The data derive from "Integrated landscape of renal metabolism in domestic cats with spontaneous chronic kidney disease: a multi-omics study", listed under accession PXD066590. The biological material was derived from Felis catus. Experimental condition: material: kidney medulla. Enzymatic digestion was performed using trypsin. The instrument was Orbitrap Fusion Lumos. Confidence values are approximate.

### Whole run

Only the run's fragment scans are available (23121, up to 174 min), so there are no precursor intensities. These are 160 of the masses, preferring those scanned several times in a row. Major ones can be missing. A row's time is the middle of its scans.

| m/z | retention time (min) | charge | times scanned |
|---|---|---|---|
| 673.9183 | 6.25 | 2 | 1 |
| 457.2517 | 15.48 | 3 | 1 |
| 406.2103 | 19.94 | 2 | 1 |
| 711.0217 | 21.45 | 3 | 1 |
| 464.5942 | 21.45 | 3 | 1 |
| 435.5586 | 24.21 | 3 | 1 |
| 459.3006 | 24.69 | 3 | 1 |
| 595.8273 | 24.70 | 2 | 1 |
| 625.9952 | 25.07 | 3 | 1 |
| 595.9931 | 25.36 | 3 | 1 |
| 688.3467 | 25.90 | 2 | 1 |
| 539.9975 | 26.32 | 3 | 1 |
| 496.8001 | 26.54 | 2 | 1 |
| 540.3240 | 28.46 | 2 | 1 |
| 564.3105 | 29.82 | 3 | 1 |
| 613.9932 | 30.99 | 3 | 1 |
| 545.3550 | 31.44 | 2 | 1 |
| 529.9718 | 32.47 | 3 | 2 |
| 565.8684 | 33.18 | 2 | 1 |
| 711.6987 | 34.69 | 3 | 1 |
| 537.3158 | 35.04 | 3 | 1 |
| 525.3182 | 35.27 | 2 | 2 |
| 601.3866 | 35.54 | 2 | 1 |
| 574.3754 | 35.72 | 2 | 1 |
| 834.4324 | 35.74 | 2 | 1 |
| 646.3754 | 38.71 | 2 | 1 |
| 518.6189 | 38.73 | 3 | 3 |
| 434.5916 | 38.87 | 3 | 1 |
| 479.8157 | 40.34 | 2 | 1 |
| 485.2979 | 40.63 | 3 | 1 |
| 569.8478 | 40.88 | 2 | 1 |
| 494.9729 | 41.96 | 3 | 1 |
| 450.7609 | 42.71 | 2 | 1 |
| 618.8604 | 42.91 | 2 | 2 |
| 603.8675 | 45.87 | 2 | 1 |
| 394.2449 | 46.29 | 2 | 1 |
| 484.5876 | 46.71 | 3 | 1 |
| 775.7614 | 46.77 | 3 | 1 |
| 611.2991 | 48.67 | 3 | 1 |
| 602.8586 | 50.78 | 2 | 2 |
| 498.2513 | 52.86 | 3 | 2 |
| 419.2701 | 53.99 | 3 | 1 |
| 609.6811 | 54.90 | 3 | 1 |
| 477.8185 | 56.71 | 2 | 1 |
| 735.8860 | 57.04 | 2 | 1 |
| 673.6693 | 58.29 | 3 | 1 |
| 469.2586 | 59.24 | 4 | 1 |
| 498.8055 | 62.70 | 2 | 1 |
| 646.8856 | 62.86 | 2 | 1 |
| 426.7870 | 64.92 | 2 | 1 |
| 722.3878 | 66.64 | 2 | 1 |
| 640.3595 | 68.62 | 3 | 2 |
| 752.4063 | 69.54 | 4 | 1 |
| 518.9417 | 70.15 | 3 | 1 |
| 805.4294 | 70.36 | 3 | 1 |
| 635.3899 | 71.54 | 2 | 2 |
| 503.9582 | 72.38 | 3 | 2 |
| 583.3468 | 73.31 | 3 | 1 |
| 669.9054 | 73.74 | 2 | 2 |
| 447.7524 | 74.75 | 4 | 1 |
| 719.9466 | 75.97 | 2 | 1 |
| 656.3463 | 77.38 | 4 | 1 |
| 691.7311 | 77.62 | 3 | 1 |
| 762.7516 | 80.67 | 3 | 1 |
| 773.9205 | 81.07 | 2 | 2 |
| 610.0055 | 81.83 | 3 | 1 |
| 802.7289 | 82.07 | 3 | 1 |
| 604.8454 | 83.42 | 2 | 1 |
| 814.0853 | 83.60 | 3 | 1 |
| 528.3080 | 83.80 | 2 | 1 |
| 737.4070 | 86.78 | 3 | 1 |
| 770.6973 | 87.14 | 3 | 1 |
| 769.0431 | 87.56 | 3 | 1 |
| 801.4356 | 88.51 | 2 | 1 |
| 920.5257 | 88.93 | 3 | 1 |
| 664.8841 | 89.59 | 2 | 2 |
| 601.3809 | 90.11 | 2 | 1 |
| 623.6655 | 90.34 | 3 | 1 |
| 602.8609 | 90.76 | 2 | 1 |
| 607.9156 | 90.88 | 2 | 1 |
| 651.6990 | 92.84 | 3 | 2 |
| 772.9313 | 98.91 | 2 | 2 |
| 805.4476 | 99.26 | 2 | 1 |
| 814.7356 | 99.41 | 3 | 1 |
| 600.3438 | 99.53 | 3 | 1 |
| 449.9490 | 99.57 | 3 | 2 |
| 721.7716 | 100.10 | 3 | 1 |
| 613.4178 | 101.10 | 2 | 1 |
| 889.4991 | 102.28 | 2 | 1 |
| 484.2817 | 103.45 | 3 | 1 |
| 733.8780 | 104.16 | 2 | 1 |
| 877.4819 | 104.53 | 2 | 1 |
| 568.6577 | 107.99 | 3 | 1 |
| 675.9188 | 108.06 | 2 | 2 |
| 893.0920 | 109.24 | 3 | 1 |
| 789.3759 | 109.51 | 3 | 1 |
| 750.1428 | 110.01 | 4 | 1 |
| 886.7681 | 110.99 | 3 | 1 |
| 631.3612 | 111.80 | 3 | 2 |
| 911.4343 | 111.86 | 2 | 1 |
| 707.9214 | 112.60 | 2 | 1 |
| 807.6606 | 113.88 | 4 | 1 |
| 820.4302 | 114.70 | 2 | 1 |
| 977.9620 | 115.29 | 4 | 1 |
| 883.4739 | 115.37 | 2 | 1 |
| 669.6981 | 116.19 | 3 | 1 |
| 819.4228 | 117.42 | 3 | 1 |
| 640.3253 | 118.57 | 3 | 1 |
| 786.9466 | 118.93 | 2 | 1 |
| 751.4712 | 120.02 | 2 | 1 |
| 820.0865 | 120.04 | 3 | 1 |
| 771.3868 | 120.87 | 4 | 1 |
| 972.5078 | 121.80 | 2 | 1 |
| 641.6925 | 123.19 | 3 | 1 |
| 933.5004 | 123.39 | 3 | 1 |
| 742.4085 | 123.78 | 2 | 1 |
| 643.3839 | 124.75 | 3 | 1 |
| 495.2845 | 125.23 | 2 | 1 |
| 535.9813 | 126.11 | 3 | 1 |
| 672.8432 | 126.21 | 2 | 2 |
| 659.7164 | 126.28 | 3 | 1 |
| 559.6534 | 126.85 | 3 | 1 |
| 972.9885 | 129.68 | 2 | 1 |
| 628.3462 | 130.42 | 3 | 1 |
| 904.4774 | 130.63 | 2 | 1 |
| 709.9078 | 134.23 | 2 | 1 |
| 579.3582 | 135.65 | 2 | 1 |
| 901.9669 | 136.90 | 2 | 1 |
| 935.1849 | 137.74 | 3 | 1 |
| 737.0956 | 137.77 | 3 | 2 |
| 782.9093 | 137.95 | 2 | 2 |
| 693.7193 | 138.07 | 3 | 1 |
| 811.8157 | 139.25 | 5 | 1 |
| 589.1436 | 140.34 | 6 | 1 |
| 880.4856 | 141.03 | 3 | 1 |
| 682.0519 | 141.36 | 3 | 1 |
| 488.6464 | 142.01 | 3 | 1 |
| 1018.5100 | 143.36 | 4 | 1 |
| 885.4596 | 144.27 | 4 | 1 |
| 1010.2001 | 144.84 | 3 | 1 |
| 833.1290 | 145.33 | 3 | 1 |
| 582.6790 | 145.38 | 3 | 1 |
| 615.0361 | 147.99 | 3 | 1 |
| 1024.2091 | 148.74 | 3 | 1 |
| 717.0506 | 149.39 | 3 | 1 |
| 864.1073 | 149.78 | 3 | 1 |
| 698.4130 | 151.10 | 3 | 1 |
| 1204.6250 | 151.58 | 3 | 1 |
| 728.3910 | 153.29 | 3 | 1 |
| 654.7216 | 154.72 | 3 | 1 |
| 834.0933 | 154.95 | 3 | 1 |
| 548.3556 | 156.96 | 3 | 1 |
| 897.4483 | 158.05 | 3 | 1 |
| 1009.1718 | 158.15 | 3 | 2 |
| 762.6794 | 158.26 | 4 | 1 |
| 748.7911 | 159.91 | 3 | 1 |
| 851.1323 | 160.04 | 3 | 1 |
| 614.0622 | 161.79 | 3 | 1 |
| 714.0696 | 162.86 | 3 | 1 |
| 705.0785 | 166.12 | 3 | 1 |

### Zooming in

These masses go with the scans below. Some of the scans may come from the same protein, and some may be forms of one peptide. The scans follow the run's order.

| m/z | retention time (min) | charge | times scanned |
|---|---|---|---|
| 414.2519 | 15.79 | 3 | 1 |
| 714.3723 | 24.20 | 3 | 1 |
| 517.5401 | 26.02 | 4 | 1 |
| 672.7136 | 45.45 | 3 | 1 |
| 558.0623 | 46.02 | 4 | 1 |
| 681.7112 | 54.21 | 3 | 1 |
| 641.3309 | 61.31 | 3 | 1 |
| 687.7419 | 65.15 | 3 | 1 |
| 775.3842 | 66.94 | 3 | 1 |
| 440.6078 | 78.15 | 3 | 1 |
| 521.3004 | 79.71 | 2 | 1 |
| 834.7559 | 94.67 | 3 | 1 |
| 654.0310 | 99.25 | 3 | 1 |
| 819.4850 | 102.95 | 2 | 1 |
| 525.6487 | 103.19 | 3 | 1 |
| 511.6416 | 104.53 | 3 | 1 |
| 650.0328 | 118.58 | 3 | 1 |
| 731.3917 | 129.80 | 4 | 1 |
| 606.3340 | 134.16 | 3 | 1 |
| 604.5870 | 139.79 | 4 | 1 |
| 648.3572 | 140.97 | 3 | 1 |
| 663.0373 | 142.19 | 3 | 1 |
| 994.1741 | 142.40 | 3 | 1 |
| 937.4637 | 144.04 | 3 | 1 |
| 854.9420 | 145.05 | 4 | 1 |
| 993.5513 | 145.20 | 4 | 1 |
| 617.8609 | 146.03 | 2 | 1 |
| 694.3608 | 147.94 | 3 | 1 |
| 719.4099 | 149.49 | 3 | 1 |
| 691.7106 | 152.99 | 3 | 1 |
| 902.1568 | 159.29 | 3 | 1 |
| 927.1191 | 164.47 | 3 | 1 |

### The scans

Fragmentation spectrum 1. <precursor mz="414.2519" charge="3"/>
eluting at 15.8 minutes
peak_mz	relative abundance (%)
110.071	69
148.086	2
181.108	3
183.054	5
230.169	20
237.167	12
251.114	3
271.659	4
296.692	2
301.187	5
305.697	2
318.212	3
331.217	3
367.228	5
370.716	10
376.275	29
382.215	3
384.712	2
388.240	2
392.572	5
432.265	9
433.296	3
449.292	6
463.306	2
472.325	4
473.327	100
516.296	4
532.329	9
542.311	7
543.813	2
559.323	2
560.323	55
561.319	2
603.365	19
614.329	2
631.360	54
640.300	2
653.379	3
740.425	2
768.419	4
ID: [+229.1629]-TTQAHPK[+229.1629]
Est. probability: 99%
Fragment annotation:
  110.071 H immonium
  230.169 tag ion
  237.167 y2²⁺
  305.697 y3²⁺
  331.217 b1
  376.275 y1
  384.712 b5²⁺
  432.265 b2
  473.327 y2
  532.329 a3
  542.311 b3-H2O
  560.323 b3
  603.365 a4
  614.329 b4-NH3
  631.360 b4
  740.425 a5
  768.419 b5

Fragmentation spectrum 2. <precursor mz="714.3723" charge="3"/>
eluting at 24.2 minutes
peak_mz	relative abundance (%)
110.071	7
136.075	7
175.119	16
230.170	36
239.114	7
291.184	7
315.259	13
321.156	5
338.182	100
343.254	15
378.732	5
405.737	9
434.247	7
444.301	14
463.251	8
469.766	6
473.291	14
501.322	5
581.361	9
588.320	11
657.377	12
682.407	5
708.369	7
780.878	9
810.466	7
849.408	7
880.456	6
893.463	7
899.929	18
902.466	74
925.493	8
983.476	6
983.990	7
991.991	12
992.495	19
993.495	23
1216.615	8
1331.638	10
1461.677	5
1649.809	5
ID: [+229.1629]-ITHTGQAYDDK[+229.1629]DYR
Est. probability: 99%
Fragment annotation:
  110.071 H immonium
  136.075 Y immonium
  175.119 y1
  230.170 tag ion
  239.114 internal TH
  291.184 b3²⁺
  315.259 a1
  321.156 y2-NH3
  338.182 y2
  343.254 b1
  405.737 y4²⁺
  434.247 b6²⁺
  444.301 b2
  463.251 y5²⁺
  469.766 b7²⁺
  473.291 internal DK[+229.1629]
  581.361 b3
  588.320 internal DDK[+229.1629]
  682.407 b4
  708.369 p-H2O³⁺
  780.878 y11²⁺
  810.466 y4
  849.408 y12²⁺
  893.463 b12-H2O²⁺
  899.929 y13²⁺
  902.466 b12²⁺
  925.493 y5
  983.990 b13²⁺
  1216.615 b9
  1331.638 b10

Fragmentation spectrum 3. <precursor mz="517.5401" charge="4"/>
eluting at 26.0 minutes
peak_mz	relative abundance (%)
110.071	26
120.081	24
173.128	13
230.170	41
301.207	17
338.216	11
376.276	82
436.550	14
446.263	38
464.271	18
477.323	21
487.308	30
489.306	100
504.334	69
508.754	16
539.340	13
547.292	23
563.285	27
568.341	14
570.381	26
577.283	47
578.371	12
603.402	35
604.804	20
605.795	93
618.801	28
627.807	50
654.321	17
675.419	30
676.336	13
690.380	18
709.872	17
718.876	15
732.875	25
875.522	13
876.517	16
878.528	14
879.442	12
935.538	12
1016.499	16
ID: [+229.1629]-ESTFQGHHTPIVQK[+229.1629]
Est. probability: 99%
Fragment annotation:
  110.071 H immonium
  120.081 F immonium
  230.170 tag ion
  376.276 y1
  487.308 y2-NH3
  504.334 y2
  508.754 b7²⁺
  547.292 b3
  577.283 b8²⁺
  603.402 y3
  618.801 b9-H2O²⁺
  627.807 b9²⁺
  676.336 b10²⁺
  732.875 b11²⁺
  879.442 b6
  1016.499 b7

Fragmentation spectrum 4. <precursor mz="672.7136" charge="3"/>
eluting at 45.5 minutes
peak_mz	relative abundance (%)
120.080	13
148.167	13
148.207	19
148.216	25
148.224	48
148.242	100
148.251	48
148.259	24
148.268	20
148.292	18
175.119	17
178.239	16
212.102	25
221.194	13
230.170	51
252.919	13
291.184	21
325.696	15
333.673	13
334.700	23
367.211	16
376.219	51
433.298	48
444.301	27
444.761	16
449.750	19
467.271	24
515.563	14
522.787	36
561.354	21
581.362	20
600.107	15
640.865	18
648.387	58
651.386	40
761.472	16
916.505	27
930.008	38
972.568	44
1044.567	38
ID: [+229.1629]-TLHSTFQPNISQGK[+229.1629]
Est. probability: 99%
Fragment annotation:
  120.080 F immonium
  212.102 internal PN
  230.170 tag ion
  291.184 b3²⁺
  325.696 b4-H2O²⁺
  334.700 b4²⁺
  376.219 b5-H2O²⁺
  433.298 y2
  444.301 b2
  449.750 b6-H2O²⁺
  522.787 b7²⁺
  561.354 y3
  581.362 b3
  648.387 y4
  761.472 y5
  916.505 b6
  972.568 y7
  1044.567 b7

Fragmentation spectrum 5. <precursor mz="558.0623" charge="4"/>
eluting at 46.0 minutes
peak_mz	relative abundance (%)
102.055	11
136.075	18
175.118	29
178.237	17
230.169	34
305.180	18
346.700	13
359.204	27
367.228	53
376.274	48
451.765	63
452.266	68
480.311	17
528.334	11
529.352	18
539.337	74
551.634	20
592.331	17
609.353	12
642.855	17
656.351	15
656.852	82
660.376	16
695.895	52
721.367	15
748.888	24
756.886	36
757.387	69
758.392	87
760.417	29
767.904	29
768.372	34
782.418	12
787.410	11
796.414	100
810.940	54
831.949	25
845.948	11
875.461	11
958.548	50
ID: [+229.1629]-HLETEALRPEEGVYK[+229.1629]
Est. probability: 99%
Fragment annotation:
  102.055 E immonium
  136.075 Y immonium
  230.169 tag ion
  305.180 b3²⁺
  346.700 b4-H2O²⁺
  367.228 b1
  376.274 y1
  480.311 b2
  539.337 y2
  609.353 b3
  660.376 y9²⁺
  695.895 y10²⁺
  760.417 y11²⁺
  767.904 b11²⁺
  787.410 b12-H2O²⁺
  796.414 b12²⁺
  810.940 y12²⁺
  845.948 b13²⁺
  875.461 y13²⁺

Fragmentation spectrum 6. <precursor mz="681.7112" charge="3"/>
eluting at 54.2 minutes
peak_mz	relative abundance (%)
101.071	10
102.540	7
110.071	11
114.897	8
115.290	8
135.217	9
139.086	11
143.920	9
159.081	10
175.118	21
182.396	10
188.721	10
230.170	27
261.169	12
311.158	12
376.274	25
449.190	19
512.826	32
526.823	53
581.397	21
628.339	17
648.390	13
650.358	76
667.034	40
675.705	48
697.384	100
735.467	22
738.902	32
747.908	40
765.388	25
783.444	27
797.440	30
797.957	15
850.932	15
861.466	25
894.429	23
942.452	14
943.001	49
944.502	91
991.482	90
ID: [+229.1629]-LVRPGTAQPEDTVQFR
Est. probability: 99%
Fragment annotation:
  101.071 Q immonium
  175.118 y1
  230.170 tag ion
  526.823 b8²⁺
  581.397 b3-NH3
  650.358 y5
  675.705 p-H2O³⁺
  697.384 b11²⁺
  735.467 b5-NH3
  738.902 b12-H2O²⁺
  747.908 b12²⁺
  765.388 y6
  797.440 b13²⁺
  850.932 y15²⁺
  861.466 b14²⁺
  894.429 y7
  991.482 y8

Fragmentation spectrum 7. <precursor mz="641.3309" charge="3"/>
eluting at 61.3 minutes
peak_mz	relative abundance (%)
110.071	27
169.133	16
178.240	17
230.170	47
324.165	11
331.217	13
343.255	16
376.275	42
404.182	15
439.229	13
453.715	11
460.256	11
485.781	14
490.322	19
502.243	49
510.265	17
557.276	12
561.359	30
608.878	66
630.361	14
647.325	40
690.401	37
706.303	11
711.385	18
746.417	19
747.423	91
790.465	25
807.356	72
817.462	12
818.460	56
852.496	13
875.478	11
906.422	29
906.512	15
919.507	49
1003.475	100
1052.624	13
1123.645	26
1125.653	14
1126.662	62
ID: [+229.1629]-LFAEGATPVC[+57.0215]HAYRT
Est. probability: 99%
Fragment annotation:
  110.071 H immonium
  230.170 tag ion
  324.165 y5²⁺
  343.255 b1
  404.182 y6²⁺
  439.229 y3
  453.715 y7²⁺
  490.322 b2
  502.243 y8²⁺
  510.265 y4
  561.359 b3
  647.325 y5
  690.401 b4
  747.423 b5
  790.465 a6
  807.356 y6
  818.460 b6
  906.422 y7
  919.507 b7
  1003.475 y8

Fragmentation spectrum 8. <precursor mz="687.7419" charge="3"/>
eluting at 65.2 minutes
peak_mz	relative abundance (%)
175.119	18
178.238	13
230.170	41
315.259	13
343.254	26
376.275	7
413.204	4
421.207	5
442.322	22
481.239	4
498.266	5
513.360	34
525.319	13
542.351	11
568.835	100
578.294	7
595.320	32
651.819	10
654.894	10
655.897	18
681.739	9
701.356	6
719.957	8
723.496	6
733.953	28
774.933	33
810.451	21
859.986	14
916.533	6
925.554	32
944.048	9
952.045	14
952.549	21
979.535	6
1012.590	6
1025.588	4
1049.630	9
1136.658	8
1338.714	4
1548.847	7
ID: [+229.1629]-IVAPLSDSPK[+229.1629]PPPER
Est. probability: 99%
Fragment annotation:
  175.119 y1
  230.170 tag ion
  315.259 a1
  343.254 b1
  413.204 internal PLSD
  421.207 internal PPPE
  442.322 b2
  481.239 y4-NH3
  498.266 y4
  513.360 b3
  525.319 y7²⁺
  542.351 internal SPK[+229.1629]
  568.835 y8²⁺
  578.294 y5-NH3
  595.320 y5
  681.739 p-H2O³⁺
  723.496 b5
  733.953 b10²⁺
  774.933 y12²⁺
  810.451 y13²⁺
  859.986 y14²⁺
  925.554 b7
  944.048 b14²⁺
  1012.590 b8
  1049.630 y7
  1136.658 y8
  1338.714 y10
  1548.847 y12

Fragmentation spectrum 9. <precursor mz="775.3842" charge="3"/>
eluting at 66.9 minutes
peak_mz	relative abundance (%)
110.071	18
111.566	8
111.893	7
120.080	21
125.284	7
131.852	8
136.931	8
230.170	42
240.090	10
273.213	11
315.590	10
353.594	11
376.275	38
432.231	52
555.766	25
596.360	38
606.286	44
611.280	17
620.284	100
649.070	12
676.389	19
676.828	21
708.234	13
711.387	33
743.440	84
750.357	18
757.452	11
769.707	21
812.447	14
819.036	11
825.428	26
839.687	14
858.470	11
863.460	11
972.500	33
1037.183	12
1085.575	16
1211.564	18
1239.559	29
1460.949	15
ID: [+229.1629]-RQYADC[+57.0215]SEIFNDGYK[+229.1629]
Est. probability: 99%
Fragment annotation:
  120.080 F immonium
  230.170 tag ion
  376.275 y1
  432.231 b5²⁺
  555.766 b7²⁺
  596.360 y3
  611.280 b8-H2O²⁺
  620.284 b8²⁺
  676.828 b9²⁺
  711.387 y4
  750.357 b10²⁺
  769.707 p-NH3³⁺
  825.428 y5
  863.460 b5
  972.500 y6
  1085.575 y7
  1211.564 a8
  1239.559 b8

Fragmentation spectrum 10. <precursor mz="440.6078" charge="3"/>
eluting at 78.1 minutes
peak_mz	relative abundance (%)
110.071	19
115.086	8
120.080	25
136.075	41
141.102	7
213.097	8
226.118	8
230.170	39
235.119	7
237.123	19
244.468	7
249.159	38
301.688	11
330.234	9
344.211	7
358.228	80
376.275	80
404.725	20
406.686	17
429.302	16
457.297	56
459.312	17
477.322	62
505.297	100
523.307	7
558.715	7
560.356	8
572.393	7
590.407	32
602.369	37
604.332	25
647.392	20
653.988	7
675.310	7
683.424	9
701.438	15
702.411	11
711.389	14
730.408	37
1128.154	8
ID: [+229.1629]-QFPQLTK[+229.1629]
Est. probability: 95%
Fragment annotation:
  120.080 F immonium
  226.118 internal PQ
  230.170 tag ion
  330.234 a1
  358.228 b1
  376.275 y1
  459.312 y2-H2O
  477.322 y2
  505.297 b2
  572.393 y3-H2O
  590.407 y3
  701.438 y4-NH3
  702.411 a4
  730.408 b4

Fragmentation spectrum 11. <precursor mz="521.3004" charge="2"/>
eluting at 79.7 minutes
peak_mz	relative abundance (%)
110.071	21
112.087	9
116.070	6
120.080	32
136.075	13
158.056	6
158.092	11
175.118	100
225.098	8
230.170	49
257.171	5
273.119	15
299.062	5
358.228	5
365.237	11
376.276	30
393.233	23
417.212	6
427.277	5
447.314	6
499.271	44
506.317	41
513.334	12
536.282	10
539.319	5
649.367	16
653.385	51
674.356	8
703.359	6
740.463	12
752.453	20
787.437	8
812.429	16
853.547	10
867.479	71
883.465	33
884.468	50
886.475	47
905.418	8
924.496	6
ID: not identified

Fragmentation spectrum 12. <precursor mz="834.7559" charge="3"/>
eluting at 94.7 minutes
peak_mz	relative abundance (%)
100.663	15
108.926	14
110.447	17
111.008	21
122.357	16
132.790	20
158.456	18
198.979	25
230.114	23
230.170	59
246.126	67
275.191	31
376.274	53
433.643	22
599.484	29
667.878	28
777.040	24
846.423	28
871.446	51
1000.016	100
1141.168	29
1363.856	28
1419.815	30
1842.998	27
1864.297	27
ID: no peptide assigned

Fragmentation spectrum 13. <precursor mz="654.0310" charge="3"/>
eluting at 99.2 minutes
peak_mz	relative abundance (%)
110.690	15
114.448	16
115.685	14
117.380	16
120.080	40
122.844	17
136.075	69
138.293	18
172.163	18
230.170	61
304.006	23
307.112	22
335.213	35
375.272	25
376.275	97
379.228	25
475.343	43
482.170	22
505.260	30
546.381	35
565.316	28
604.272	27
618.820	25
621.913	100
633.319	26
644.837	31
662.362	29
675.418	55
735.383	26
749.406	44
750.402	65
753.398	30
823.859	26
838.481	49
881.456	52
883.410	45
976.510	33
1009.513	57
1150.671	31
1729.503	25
ID: [+229.1629]-AYTTSQQIYEAVK[+229.1629]
Est. probability: 99%
Fragment annotation:
  136.075 Y immonium
  230.170 tag ion
  376.275 y1
  475.343 y2
  546.381 y3
  565.316 b3
  675.418 y4
  735.383 b5-H2O
  753.398 b5
  838.481 y5
  881.456 b6
  1009.513 b7

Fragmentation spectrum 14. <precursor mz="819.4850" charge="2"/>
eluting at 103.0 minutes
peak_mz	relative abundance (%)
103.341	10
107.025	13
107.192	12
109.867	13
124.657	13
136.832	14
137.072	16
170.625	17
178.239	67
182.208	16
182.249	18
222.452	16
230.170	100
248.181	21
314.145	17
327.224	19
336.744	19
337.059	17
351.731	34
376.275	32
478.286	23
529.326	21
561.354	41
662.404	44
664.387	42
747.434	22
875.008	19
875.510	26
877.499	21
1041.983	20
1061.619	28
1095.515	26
ID: [+229.1629]-FTVSVNVAAGSK[+229.1629]
Est. probability: 99%
Fragment annotation:
  230.170 tag ion
  376.275 y1
  478.286 b2
  662.404 y5
  664.387 b4
  875.510 y7
  877.499 b6
  1061.619 y9

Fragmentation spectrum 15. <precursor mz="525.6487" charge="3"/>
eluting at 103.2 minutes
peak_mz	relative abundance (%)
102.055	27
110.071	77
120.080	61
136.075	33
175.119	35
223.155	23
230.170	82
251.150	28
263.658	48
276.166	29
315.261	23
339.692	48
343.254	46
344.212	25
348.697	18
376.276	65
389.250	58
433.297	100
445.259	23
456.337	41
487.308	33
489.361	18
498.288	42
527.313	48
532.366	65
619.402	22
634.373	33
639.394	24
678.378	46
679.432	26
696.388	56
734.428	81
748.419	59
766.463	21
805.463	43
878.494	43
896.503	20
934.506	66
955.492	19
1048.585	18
ID: [+229.1629]-GGPGPTLSFVGK[+229.1629]
Est. probability: 99%
Fragment annotation:
  120.080 F immonium
  230.170 tag ion
  344.212 b2
  376.276 y1
  433.297 y2
  498.288 b4
  532.366 y3
  678.378 b6-H2O
  679.432 y4
  696.388 b6
  766.463 y5
  878.494 b8-H2O
  896.503 b8

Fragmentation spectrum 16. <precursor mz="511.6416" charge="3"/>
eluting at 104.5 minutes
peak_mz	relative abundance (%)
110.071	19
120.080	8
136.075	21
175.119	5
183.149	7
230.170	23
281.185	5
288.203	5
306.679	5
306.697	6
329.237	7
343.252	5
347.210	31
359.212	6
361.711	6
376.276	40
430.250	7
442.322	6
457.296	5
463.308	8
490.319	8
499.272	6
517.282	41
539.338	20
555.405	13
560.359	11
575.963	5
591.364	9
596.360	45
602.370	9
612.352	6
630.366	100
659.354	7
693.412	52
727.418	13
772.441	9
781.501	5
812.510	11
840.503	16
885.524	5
ID: [+229.1629]-EASLPLPGYK[+229.1629]
Est. probability: 99%
Fragment annotation:
  136.075 Y immonium
  230.170 tag ion
  347.210 y4²⁺
  359.212 b1
  376.276 y1
  430.250 b2
  499.272 b3-H2O
  517.282 b3
  539.338 y2
  596.360 y3
  602.370 a4
  612.352 b4-H2O
  630.366 b4
  693.412 y4
  727.418 b5
  812.510 a6
  840.503 b6

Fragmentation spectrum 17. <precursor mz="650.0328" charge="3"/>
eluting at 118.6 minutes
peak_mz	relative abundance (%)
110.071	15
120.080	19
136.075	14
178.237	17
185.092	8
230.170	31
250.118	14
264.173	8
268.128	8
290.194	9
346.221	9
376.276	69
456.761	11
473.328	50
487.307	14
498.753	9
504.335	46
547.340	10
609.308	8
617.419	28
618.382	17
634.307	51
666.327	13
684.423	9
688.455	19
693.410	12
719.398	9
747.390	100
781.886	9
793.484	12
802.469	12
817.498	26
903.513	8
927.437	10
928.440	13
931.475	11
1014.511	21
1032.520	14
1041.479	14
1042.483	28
ID: [+229.1629]-SMGELPSTVEALQK[+229.1629]
Est. probability: 99%
Fragment annotation:
  185.092 internal PS
  230.170 tag ion
  376.276 y1
  487.307 y2-NH3
  504.335 y2
  617.419 y3
  634.307 b4
  688.455 y4
  719.398 a5
  747.390 b5
  817.498 y5
  931.475 b7
  1014.511 b8-H2O
  1032.520 b8
Another precursor seems to contribute: [+229.1629]-ESYGFNNIVGYPK[+229.1629], 3+, precursor 649.35. Ions: y2 473.328, b3 609.308, b4 666.327, y4 693.410, b6 927.437, b7 1041.479

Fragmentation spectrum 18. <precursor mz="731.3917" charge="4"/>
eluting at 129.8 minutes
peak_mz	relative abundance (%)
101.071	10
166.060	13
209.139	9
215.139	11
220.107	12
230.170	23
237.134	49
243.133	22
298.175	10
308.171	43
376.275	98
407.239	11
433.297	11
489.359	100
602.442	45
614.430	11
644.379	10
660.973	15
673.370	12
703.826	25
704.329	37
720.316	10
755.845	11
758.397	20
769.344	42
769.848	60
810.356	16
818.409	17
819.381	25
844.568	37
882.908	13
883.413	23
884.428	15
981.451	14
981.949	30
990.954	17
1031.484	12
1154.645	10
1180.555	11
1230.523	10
ID: not identified

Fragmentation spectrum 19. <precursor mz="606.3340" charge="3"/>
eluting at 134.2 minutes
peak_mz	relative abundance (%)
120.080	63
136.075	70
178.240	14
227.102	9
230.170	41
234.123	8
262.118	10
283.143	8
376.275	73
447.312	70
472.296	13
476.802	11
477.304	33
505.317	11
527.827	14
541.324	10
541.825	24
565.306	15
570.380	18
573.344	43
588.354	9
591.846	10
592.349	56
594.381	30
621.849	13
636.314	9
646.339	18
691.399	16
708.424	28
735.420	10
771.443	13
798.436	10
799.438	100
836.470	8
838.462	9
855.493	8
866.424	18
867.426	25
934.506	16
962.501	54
ID: [+229.1629]-LETPEYFNFAK[+229.1629]
Est. probability: 99%
Fragment annotation:
  120.080 F immonium
  136.075 Y immonium
  227.102 internal PE
  230.170 tag ion
  234.123 internal FN-CO
  262.118 internal FN
  376.275 y1
  447.312 y2
  472.296 b2
  573.344 b3
  594.381 y3
  691.399 y4-NH3
  708.424 y4
  771.443 a5
  799.438 b5
  838.462 y5-NH3
  855.493 y5
  934.506 a6
  962.501 b6

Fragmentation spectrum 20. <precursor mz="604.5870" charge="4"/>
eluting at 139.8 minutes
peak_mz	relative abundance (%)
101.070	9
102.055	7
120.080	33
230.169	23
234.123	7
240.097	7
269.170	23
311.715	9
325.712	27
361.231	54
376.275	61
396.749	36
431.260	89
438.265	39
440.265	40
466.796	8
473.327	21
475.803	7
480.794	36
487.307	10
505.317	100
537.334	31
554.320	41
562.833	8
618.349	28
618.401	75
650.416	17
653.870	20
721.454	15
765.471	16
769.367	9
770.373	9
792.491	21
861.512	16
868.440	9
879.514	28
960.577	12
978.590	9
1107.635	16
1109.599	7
ID: [+229.1629]-AHVLAASVEQATENFLEK[+229.1629]
Est. probability: 98%
Fragment annotation:
  101.070 Q immonium
  102.055 E immonium
  120.080 F immonium
  230.169 tag ion
  269.170 b3²⁺
  325.712 b4²⁺
  361.231 b5²⁺
  376.275 y1
  396.749 b6²⁺
  431.260 b7-H2O²⁺
  438.265 b2
  440.265 b7²⁺
  480.794 b8-H2O²⁺
  487.307 y2-H2O
  505.317 y2
  537.334 b3
  554.320 b9²⁺
  618.349 b10²⁺
  618.401 y3
  650.416 b4
  653.870 b11²⁺
  721.454 b5
  765.471 y4
  792.491 b6
  861.512 b7-H2O
  960.577 b8-H2O
  978.590 b8
  1107.635 b9
  1109.599 y7

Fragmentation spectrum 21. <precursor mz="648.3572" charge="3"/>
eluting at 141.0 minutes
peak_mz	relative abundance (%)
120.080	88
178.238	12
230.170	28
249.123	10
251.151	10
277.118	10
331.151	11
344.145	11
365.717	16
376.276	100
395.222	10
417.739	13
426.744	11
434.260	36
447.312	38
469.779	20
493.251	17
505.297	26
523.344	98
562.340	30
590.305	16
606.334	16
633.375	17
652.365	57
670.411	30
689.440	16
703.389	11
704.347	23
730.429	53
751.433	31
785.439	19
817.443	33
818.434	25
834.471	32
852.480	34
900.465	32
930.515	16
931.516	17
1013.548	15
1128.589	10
ID: NPHLQNLLLDDFFK[+229.1629]
Est. probability: 99%
Fragment annotation:
  120.080 F immonium
  230.170 tag ion
  251.151 internal HL
  331.151 b3-H2O
  344.145 internal LDD
  376.276 y1
  493.251 internal HLQN
  523.344 y2
  590.305 b5
  670.411 y3
  703.389 internal PHLQNL
  704.347 b6
  785.439 y4
  900.465 y5
  930.515 b8
  931.516 b8 isotope
  1013.548 y6

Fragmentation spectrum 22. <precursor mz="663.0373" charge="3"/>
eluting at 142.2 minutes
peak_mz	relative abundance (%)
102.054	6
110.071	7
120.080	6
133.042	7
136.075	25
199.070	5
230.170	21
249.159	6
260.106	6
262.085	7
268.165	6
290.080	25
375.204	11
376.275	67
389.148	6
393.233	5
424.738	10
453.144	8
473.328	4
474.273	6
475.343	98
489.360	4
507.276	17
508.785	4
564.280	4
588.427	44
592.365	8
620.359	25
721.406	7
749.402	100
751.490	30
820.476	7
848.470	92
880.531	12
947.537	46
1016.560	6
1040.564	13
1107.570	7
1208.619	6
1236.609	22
ID: [+229.1629]-YNIEVVC[+57.0215]EYIVK[+229.1629]
Est. probability: 99%
Fragment annotation:
  102.054 E immonium
  133.042 C(cam) immonium
  136.075 Y immonium
  230.170 tag ion
  260.106 internal VC[+57.0215]
  262.085 internal C[+57.0215]E-CO
  290.080 internal C[+57.0215]E
  376.275 y1
  389.148 internal VC[+57.0215]E
  393.233 b1
  453.144 internal C[+57.0215]EY
  475.343 y2
  507.276 b2
  588.427 y3
  592.365 a3
  620.359 b3
  721.406 a4
  749.402 b4
  751.490 y4
  820.476 a5
  848.470 b5
  880.531 y5
  947.537 b6
  1040.564 y6
  1107.570 b7
  1208.619 a8
  1236.609 b8

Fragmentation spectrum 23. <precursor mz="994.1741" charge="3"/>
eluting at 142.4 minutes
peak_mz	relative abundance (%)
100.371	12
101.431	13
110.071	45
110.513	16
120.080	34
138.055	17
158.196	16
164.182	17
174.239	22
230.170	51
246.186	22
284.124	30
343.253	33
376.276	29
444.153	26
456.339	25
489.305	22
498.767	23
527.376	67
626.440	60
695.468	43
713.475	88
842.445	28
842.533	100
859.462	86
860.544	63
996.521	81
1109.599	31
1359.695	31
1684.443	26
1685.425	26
ID: [+229.1629]-IIAVSFPASC[+57.0215]SEESYLHNLQEVTR via the M+1 peak
Est. probability: 90%
Fragment annotation:
  110.071 H immonium
  120.080 F immonium
  230.170 tag ion
  343.253 b1
  456.339 b2
  498.767 y8²⁺
  527.376 b3
  626.440 b4
  695.468 b5-H2O
  713.475 b5
  842.445 y7-NH3
  842.533 b6-H2O
  859.462 y7
  860.544 b6
  996.521 y8
  1109.599 y9
  1359.695 y11

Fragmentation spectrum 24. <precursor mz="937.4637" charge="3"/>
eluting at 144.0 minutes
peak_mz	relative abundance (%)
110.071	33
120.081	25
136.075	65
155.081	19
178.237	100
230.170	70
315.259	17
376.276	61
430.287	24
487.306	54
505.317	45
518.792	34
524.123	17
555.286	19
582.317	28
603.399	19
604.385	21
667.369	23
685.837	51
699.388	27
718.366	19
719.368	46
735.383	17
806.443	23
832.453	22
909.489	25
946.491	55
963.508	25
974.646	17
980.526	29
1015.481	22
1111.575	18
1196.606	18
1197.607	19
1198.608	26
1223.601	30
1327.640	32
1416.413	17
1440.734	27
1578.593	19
ID: [+229.1629]-GFGNNLNYNFLESMALENHGLAR
Est. probability: 99%
Fragment annotation:
  110.071 H immonium
  120.081 F immonium
  136.075 Y immonium
  230.170 tag ion
  667.369 y6
  719.368 b5
  832.453 b6
  909.489 y8
  946.491 b7
  963.508 y9-NH3
  980.526 y9
  1111.575 y10
  1198.608 y11
  1223.601 b9
  1327.640 y12
  1440.734 y13

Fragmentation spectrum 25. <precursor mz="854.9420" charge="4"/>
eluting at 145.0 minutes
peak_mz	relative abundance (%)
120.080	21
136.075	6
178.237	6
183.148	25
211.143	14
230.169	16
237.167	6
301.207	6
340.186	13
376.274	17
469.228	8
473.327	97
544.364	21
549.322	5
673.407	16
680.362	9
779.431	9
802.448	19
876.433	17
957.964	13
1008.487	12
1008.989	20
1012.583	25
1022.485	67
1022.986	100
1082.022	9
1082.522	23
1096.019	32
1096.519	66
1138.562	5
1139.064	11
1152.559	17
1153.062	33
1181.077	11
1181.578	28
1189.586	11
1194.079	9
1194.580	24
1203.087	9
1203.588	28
ID: [+229.1629]-ATFMVGSYGPRPEEYEFLTPIEEAPK[+229.1629]
Est. probability: 99%
Fragment annotation:
  120.080 F immonium
  136.075 Y immonium
  183.148 internal PI-CO
  211.143 internal PI
  230.169 tag ion
  237.167 y2²⁺
  301.207 b1
  340.186 internal PIE
  376.274 y1
  469.228 internal PIEE
  473.327 y2
  544.364 y3
  549.322 b3
  673.407 y4
  680.362 b4
  779.431 b5
  802.448 y5
  876.433 b14²⁺
  957.964 b15²⁺
  1012.583 y7
  1022.485 b16²⁺
  1022.986 b16²⁺ isotope
  1096.019 b17²⁺
  1096.519 b17²⁺ isotope
  1152.559 b18²⁺
  1153.062 b18²⁺ isotope
  1194.079 b19-H2O²⁺
  1194.580 b19-NH3²⁺
  1203.087 b19²⁺

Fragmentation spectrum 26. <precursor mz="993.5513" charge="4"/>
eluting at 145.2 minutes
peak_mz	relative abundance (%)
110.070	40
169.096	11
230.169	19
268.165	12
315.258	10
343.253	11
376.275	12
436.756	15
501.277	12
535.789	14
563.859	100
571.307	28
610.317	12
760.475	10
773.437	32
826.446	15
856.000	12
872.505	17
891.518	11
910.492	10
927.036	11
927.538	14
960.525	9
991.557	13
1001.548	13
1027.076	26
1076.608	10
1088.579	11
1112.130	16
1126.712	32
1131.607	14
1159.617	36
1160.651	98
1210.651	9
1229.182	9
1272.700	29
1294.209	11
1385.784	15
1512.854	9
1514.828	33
ID: [+229.1629]-IGPFEVESALIEHPAVAEAAVVSSPDPIRGEVVK[+229.1629]
Est. probability: 99%
Fragment annotation:
  110.070 H immonium
  169.096 internal PA
  230.169 tag ion
  268.165 internal PAV
  315.258 a1
  343.253 b1
  376.275 y1
  563.859 y8²⁺
  760.475 y5
  773.437 b5
  826.446 b13²⁺
  856.000 y14²⁺
  872.505 b6
  891.518 y15²⁺
  910.492 b15²⁺
  927.036 y16²⁺
  927.538 y16²⁺ isotope
  991.557 y17²⁺
  1001.548 b7
  1027.076 y18²⁺
  1076.608 y19²⁺
  1088.579 b8
  1112.130 y20²⁺
  1126.712 y8
  1159.617 b9
  1160.651 y21²⁺
  1229.182 y22²⁺
  1272.700 b10
  1385.784 b11
  1512.854 y12
  1514.828 b12

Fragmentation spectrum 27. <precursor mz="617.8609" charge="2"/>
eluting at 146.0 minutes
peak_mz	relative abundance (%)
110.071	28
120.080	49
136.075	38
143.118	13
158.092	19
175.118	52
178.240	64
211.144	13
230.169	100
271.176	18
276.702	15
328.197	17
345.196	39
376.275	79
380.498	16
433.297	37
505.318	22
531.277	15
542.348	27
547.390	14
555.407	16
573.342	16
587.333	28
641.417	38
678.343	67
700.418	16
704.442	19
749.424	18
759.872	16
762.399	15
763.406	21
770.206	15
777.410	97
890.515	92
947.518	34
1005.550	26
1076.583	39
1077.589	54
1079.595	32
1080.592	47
ID: [+229.1629]-DWFVLGLR
Est. probability: 99%
Fragment annotation:
  120.080 F immonium
  158.092 y1-NH3
  175.118 y1
  230.169 tag ion
  271.176 y2-NH3
  328.197 y3-NH3
  345.196 b1
  531.277 b2
  678.343 b3
  704.442 y6
  777.410 b4
  947.518 b6

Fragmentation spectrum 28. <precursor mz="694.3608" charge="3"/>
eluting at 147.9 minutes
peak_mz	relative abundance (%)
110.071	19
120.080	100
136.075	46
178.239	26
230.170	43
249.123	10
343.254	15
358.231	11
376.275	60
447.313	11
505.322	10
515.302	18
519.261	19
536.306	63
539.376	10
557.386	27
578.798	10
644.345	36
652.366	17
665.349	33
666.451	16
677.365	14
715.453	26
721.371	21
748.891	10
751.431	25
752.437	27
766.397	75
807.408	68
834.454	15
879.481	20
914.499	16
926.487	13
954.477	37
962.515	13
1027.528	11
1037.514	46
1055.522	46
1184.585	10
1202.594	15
ID: [+229.1629]-IGDEYFTFITEC[+57.0215]K[+229.1629]
Est. probability: 99%
Fragment annotation:
  120.080 F immonium
  136.075 Y immonium
  230.170 tag ion
  249.123 internal FT
  343.254 b1
  376.275 y1
  515.302 b3
  536.306 y2
  644.345 b4
  665.349 y3
  766.397 y4
  807.408 b5
  879.481 y5
  926.487 a6
  954.477 b6
  1027.528 a7
  1037.514 b7-H2O
  1055.522 b7
  1184.585 b8-H2O
  1202.594 b8

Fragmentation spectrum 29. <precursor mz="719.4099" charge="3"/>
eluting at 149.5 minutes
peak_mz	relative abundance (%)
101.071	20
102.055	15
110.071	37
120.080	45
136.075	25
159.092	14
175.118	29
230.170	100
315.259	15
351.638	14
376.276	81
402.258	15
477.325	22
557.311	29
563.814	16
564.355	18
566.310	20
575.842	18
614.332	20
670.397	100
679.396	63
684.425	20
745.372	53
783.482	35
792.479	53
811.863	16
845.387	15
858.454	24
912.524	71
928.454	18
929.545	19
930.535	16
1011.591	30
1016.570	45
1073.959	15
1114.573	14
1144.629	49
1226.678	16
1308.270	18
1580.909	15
ID: [+229.1629]-TPELIEVQSHIIMFLR via the M+1 peak
Est. probability: 99%
Fragment annotation:
  101.071 Q immonium
  102.055 E immonium
  110.071 H immonium
  120.080 F immonium
  175.118 y1
  230.170 tag ion
  557.311 b3
  563.814 y9-H2O²⁺
  566.310 y4
  670.397 b4
  679.396 y5
  783.482 b5
  792.479 y6
  912.524 b6
  929.545 y7
  1011.591 b7
  1016.570 y8
  1144.629 y9
  1226.678 b9
  1580.909 y13-H2O

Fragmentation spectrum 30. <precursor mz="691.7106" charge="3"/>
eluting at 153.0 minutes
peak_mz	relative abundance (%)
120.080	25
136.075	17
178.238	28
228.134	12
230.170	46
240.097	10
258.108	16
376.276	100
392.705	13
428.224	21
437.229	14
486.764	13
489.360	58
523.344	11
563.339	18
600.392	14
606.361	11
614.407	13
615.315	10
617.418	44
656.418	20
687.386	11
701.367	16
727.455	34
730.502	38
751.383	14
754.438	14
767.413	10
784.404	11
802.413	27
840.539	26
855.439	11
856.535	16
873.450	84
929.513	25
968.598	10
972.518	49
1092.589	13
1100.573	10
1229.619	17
ID: [+229.1629]-LSQELEYLTEDFK[+229.1629]
Est. probability: 99%
Fragment annotation:
  120.080 F immonium
  136.075 Y immonium
  230.170 tag ion
  376.276 y1
  523.344 y2
  687.386 b4
  767.413 y4
  929.513 b6

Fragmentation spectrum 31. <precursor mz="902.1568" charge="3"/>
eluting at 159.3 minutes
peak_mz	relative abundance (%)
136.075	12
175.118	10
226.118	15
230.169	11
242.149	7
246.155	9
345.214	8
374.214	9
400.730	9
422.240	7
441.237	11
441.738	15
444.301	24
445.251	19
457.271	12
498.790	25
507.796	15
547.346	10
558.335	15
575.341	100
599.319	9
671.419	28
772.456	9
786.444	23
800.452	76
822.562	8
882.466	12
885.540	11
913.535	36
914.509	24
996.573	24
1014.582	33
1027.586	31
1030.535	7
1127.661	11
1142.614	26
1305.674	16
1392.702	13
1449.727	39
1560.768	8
ID: [+229.1629]-LTMPQLTLQGSYDLQDLLAQAR
Est. probability: 99%
Fragment annotation:
  136.075 Y immonium
  175.118 y1
  226.118 internal PQ
  230.169 tag ion
  242.149 internal QL
  246.155 y2
  374.214 y3
  444.301 b2
  445.251 y4
  547.346 a3
  558.335 y5
  575.341 b3
  671.419 y6
  772.456 a5
  786.444 y7
  800.452 b5
  885.540 a6
  913.535 b6
  914.509 y8
  996.573 b7-H2O
  1014.582 b7
  1027.586 y9
  1127.661 b8
  1142.614 y10
  1305.674 y11
  1392.702 y12
  1449.727 y13
  1560.768 y14-NH3

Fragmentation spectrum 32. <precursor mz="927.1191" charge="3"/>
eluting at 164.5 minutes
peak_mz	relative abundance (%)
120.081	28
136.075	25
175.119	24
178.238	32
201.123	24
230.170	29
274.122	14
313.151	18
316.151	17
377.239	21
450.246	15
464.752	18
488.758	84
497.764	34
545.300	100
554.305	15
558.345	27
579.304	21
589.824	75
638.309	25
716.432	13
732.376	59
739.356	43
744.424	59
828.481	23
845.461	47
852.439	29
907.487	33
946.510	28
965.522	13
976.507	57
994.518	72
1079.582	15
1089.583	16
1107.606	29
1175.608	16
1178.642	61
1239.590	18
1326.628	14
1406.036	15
ID: [+229.1629]-FPEELTQTFMSC[+57.0215]NLITGMFQR
Est. probability: 99%
Fragment annotation:
  120.081 F immonium
  175.119 y1
  230.170 tag ion
  377.239 b1
  450.246 y3
  638.309 y5
  732.376 b4
  739.356 y6
  845.461 b5
  852.439 y7
  946.510 b6
  965.522 y8
  1175.608 b8
  1239.590 y10
  1326.628 y11

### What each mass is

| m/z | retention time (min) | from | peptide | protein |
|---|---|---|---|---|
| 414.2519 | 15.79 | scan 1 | [+229.1629]-TTQAHPK[+229.1629] | HSDL2 |
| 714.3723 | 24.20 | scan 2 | [+229.1629]-ITHTGQAYDDK[+229.1629]DYR | NDUFS6 |
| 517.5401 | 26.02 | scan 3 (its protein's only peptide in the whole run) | [+229.1629]-ESTFQGHHTPIVQK[+229.1629] | MT-CO3 (rests on one peptide) |
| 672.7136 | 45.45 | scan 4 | [+229.1629]-TLHSTFQPNISQGK[+229.1629] | MYOF |
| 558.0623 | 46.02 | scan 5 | [+229.1629]-HLETEALRPEEGVYK[+229.1629] | CKAP4 |
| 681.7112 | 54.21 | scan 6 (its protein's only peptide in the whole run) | [+229.1629]-LVRPGTAQPEDTVQFR | Large ribosomal subunit protein uL23m (A0ABI7W6I8) (rests on one peptide) |
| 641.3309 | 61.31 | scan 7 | [+229.1629]-LFAEGATPVC[+57.0215]HAYRT | QPRT |
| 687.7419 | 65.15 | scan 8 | [+229.1629]-IVAPLSDSPK[+229.1629]PPPER | PGLS |
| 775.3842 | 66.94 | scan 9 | [+229.1629]-RQYADC[+57.0215]SEIFNDGYK[+229.1629] | FGL1 |
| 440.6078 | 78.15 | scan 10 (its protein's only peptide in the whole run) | [+229.1629]-QFPQLTK[+229.1629] | NDUFB2 (rests on one peptide) |
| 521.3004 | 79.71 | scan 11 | unlabelled | - |
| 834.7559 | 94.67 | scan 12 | unlabelled | - |
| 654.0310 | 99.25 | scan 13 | [+229.1629]-AYTTSQQIYEAVK[+229.1629] | APOOL |
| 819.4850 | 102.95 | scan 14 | [+229.1629]-FTVSVNVAAGSK[+229.1629] | ITIH3 |
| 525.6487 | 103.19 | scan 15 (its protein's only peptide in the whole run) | [+229.1629]-GGPGPTLSFVGK[+229.1629] | TRIR (rests on one peptide) |
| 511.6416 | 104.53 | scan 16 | [+229.1629]-EASLPLPGYK[+229.1629] | PLS1 |
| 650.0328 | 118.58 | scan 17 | [+229.1629]-SMGELPSTVEALQK[+229.1629] | CKAP4 |
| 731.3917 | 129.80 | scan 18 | unlabelled | - |
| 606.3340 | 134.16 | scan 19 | [+229.1629]-LETPEYFNFAK[+229.1629] | ACSM3 |
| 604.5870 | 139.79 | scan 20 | [+229.1629]-AHVLAASVEQATENFLEK[+229.1629] | CTNNA1 |
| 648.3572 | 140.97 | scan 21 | NPHLQNLLLDDFFK[+229.1629] | PGD |
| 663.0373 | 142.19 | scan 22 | [+229.1629]-YNIEVVC[+57.0215]EYIVK[+229.1629] | EIF2S3 |
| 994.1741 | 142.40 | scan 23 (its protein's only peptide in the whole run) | [+229.1629]-IIAVSFPASC[+57.0215]SEESYLHNLQEVTR via the M+1 peak | TNS3 (rests on one peptide) |
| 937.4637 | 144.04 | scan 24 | [+229.1629]-GFGNNLNYNFLESMALENHGLAR | ITIH3 |
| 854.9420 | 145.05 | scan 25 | [+229.1629]-ATFMVGSYGPRPEEYEFLTPIEEAPK[+229.1629] | ARHGDIB |
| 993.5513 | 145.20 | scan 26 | [+229.1629]-IGPFEVESALIEHPAVAEAAVVSSPDPIRGEVVK[+229.1629] | ACSM3 |
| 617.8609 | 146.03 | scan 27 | [+229.1629]-DWFVLGLR | SHBG |
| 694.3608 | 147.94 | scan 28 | [+229.1629]-IGDEYFTFITEC[+57.0215]K[+229.1629] | CCT3 |
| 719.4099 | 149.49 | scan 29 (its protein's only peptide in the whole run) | [+229.1629]-TPELIEVQSHIIMFLR via the M+1 peak | HYKK (rests on one peptide) |
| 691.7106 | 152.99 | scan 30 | [+229.1629]-LSQELEYLTEDFK[+229.1629] | TPR |
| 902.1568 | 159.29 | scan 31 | [+229.1629]-LTMPQLTLQGSYDLQDLLAQAR | AGT |
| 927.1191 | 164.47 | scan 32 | [+229.1629]-FPEELTQTFMSC[+57.0215]NLITGMFQR | Elongation factor 1-gamma (A0ABI8ARM0) |

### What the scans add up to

- Scans 5 and 17: 2 peptides of Cytoskeleton associated protein 4 (CKAP4, A0ABI7ZVG0). These scans cover residues 364-378 and 476-489 of its 586 residues.
- Scans 14 and 24: 2 peptides of Inter-alpha-trypsin inhibitor heavy chain H3 (ITIH3, A0ABI8ADT4). These scans cover residues 138-149 and 426-448 of its 883 residues.
- Scans 19 and 26: 2 peptides of medium-chain acyl-CoA ligase (ACSM3, A0ABI7Z0V5). These scans cover residues 52-62 and 488-521 of its 586 residues.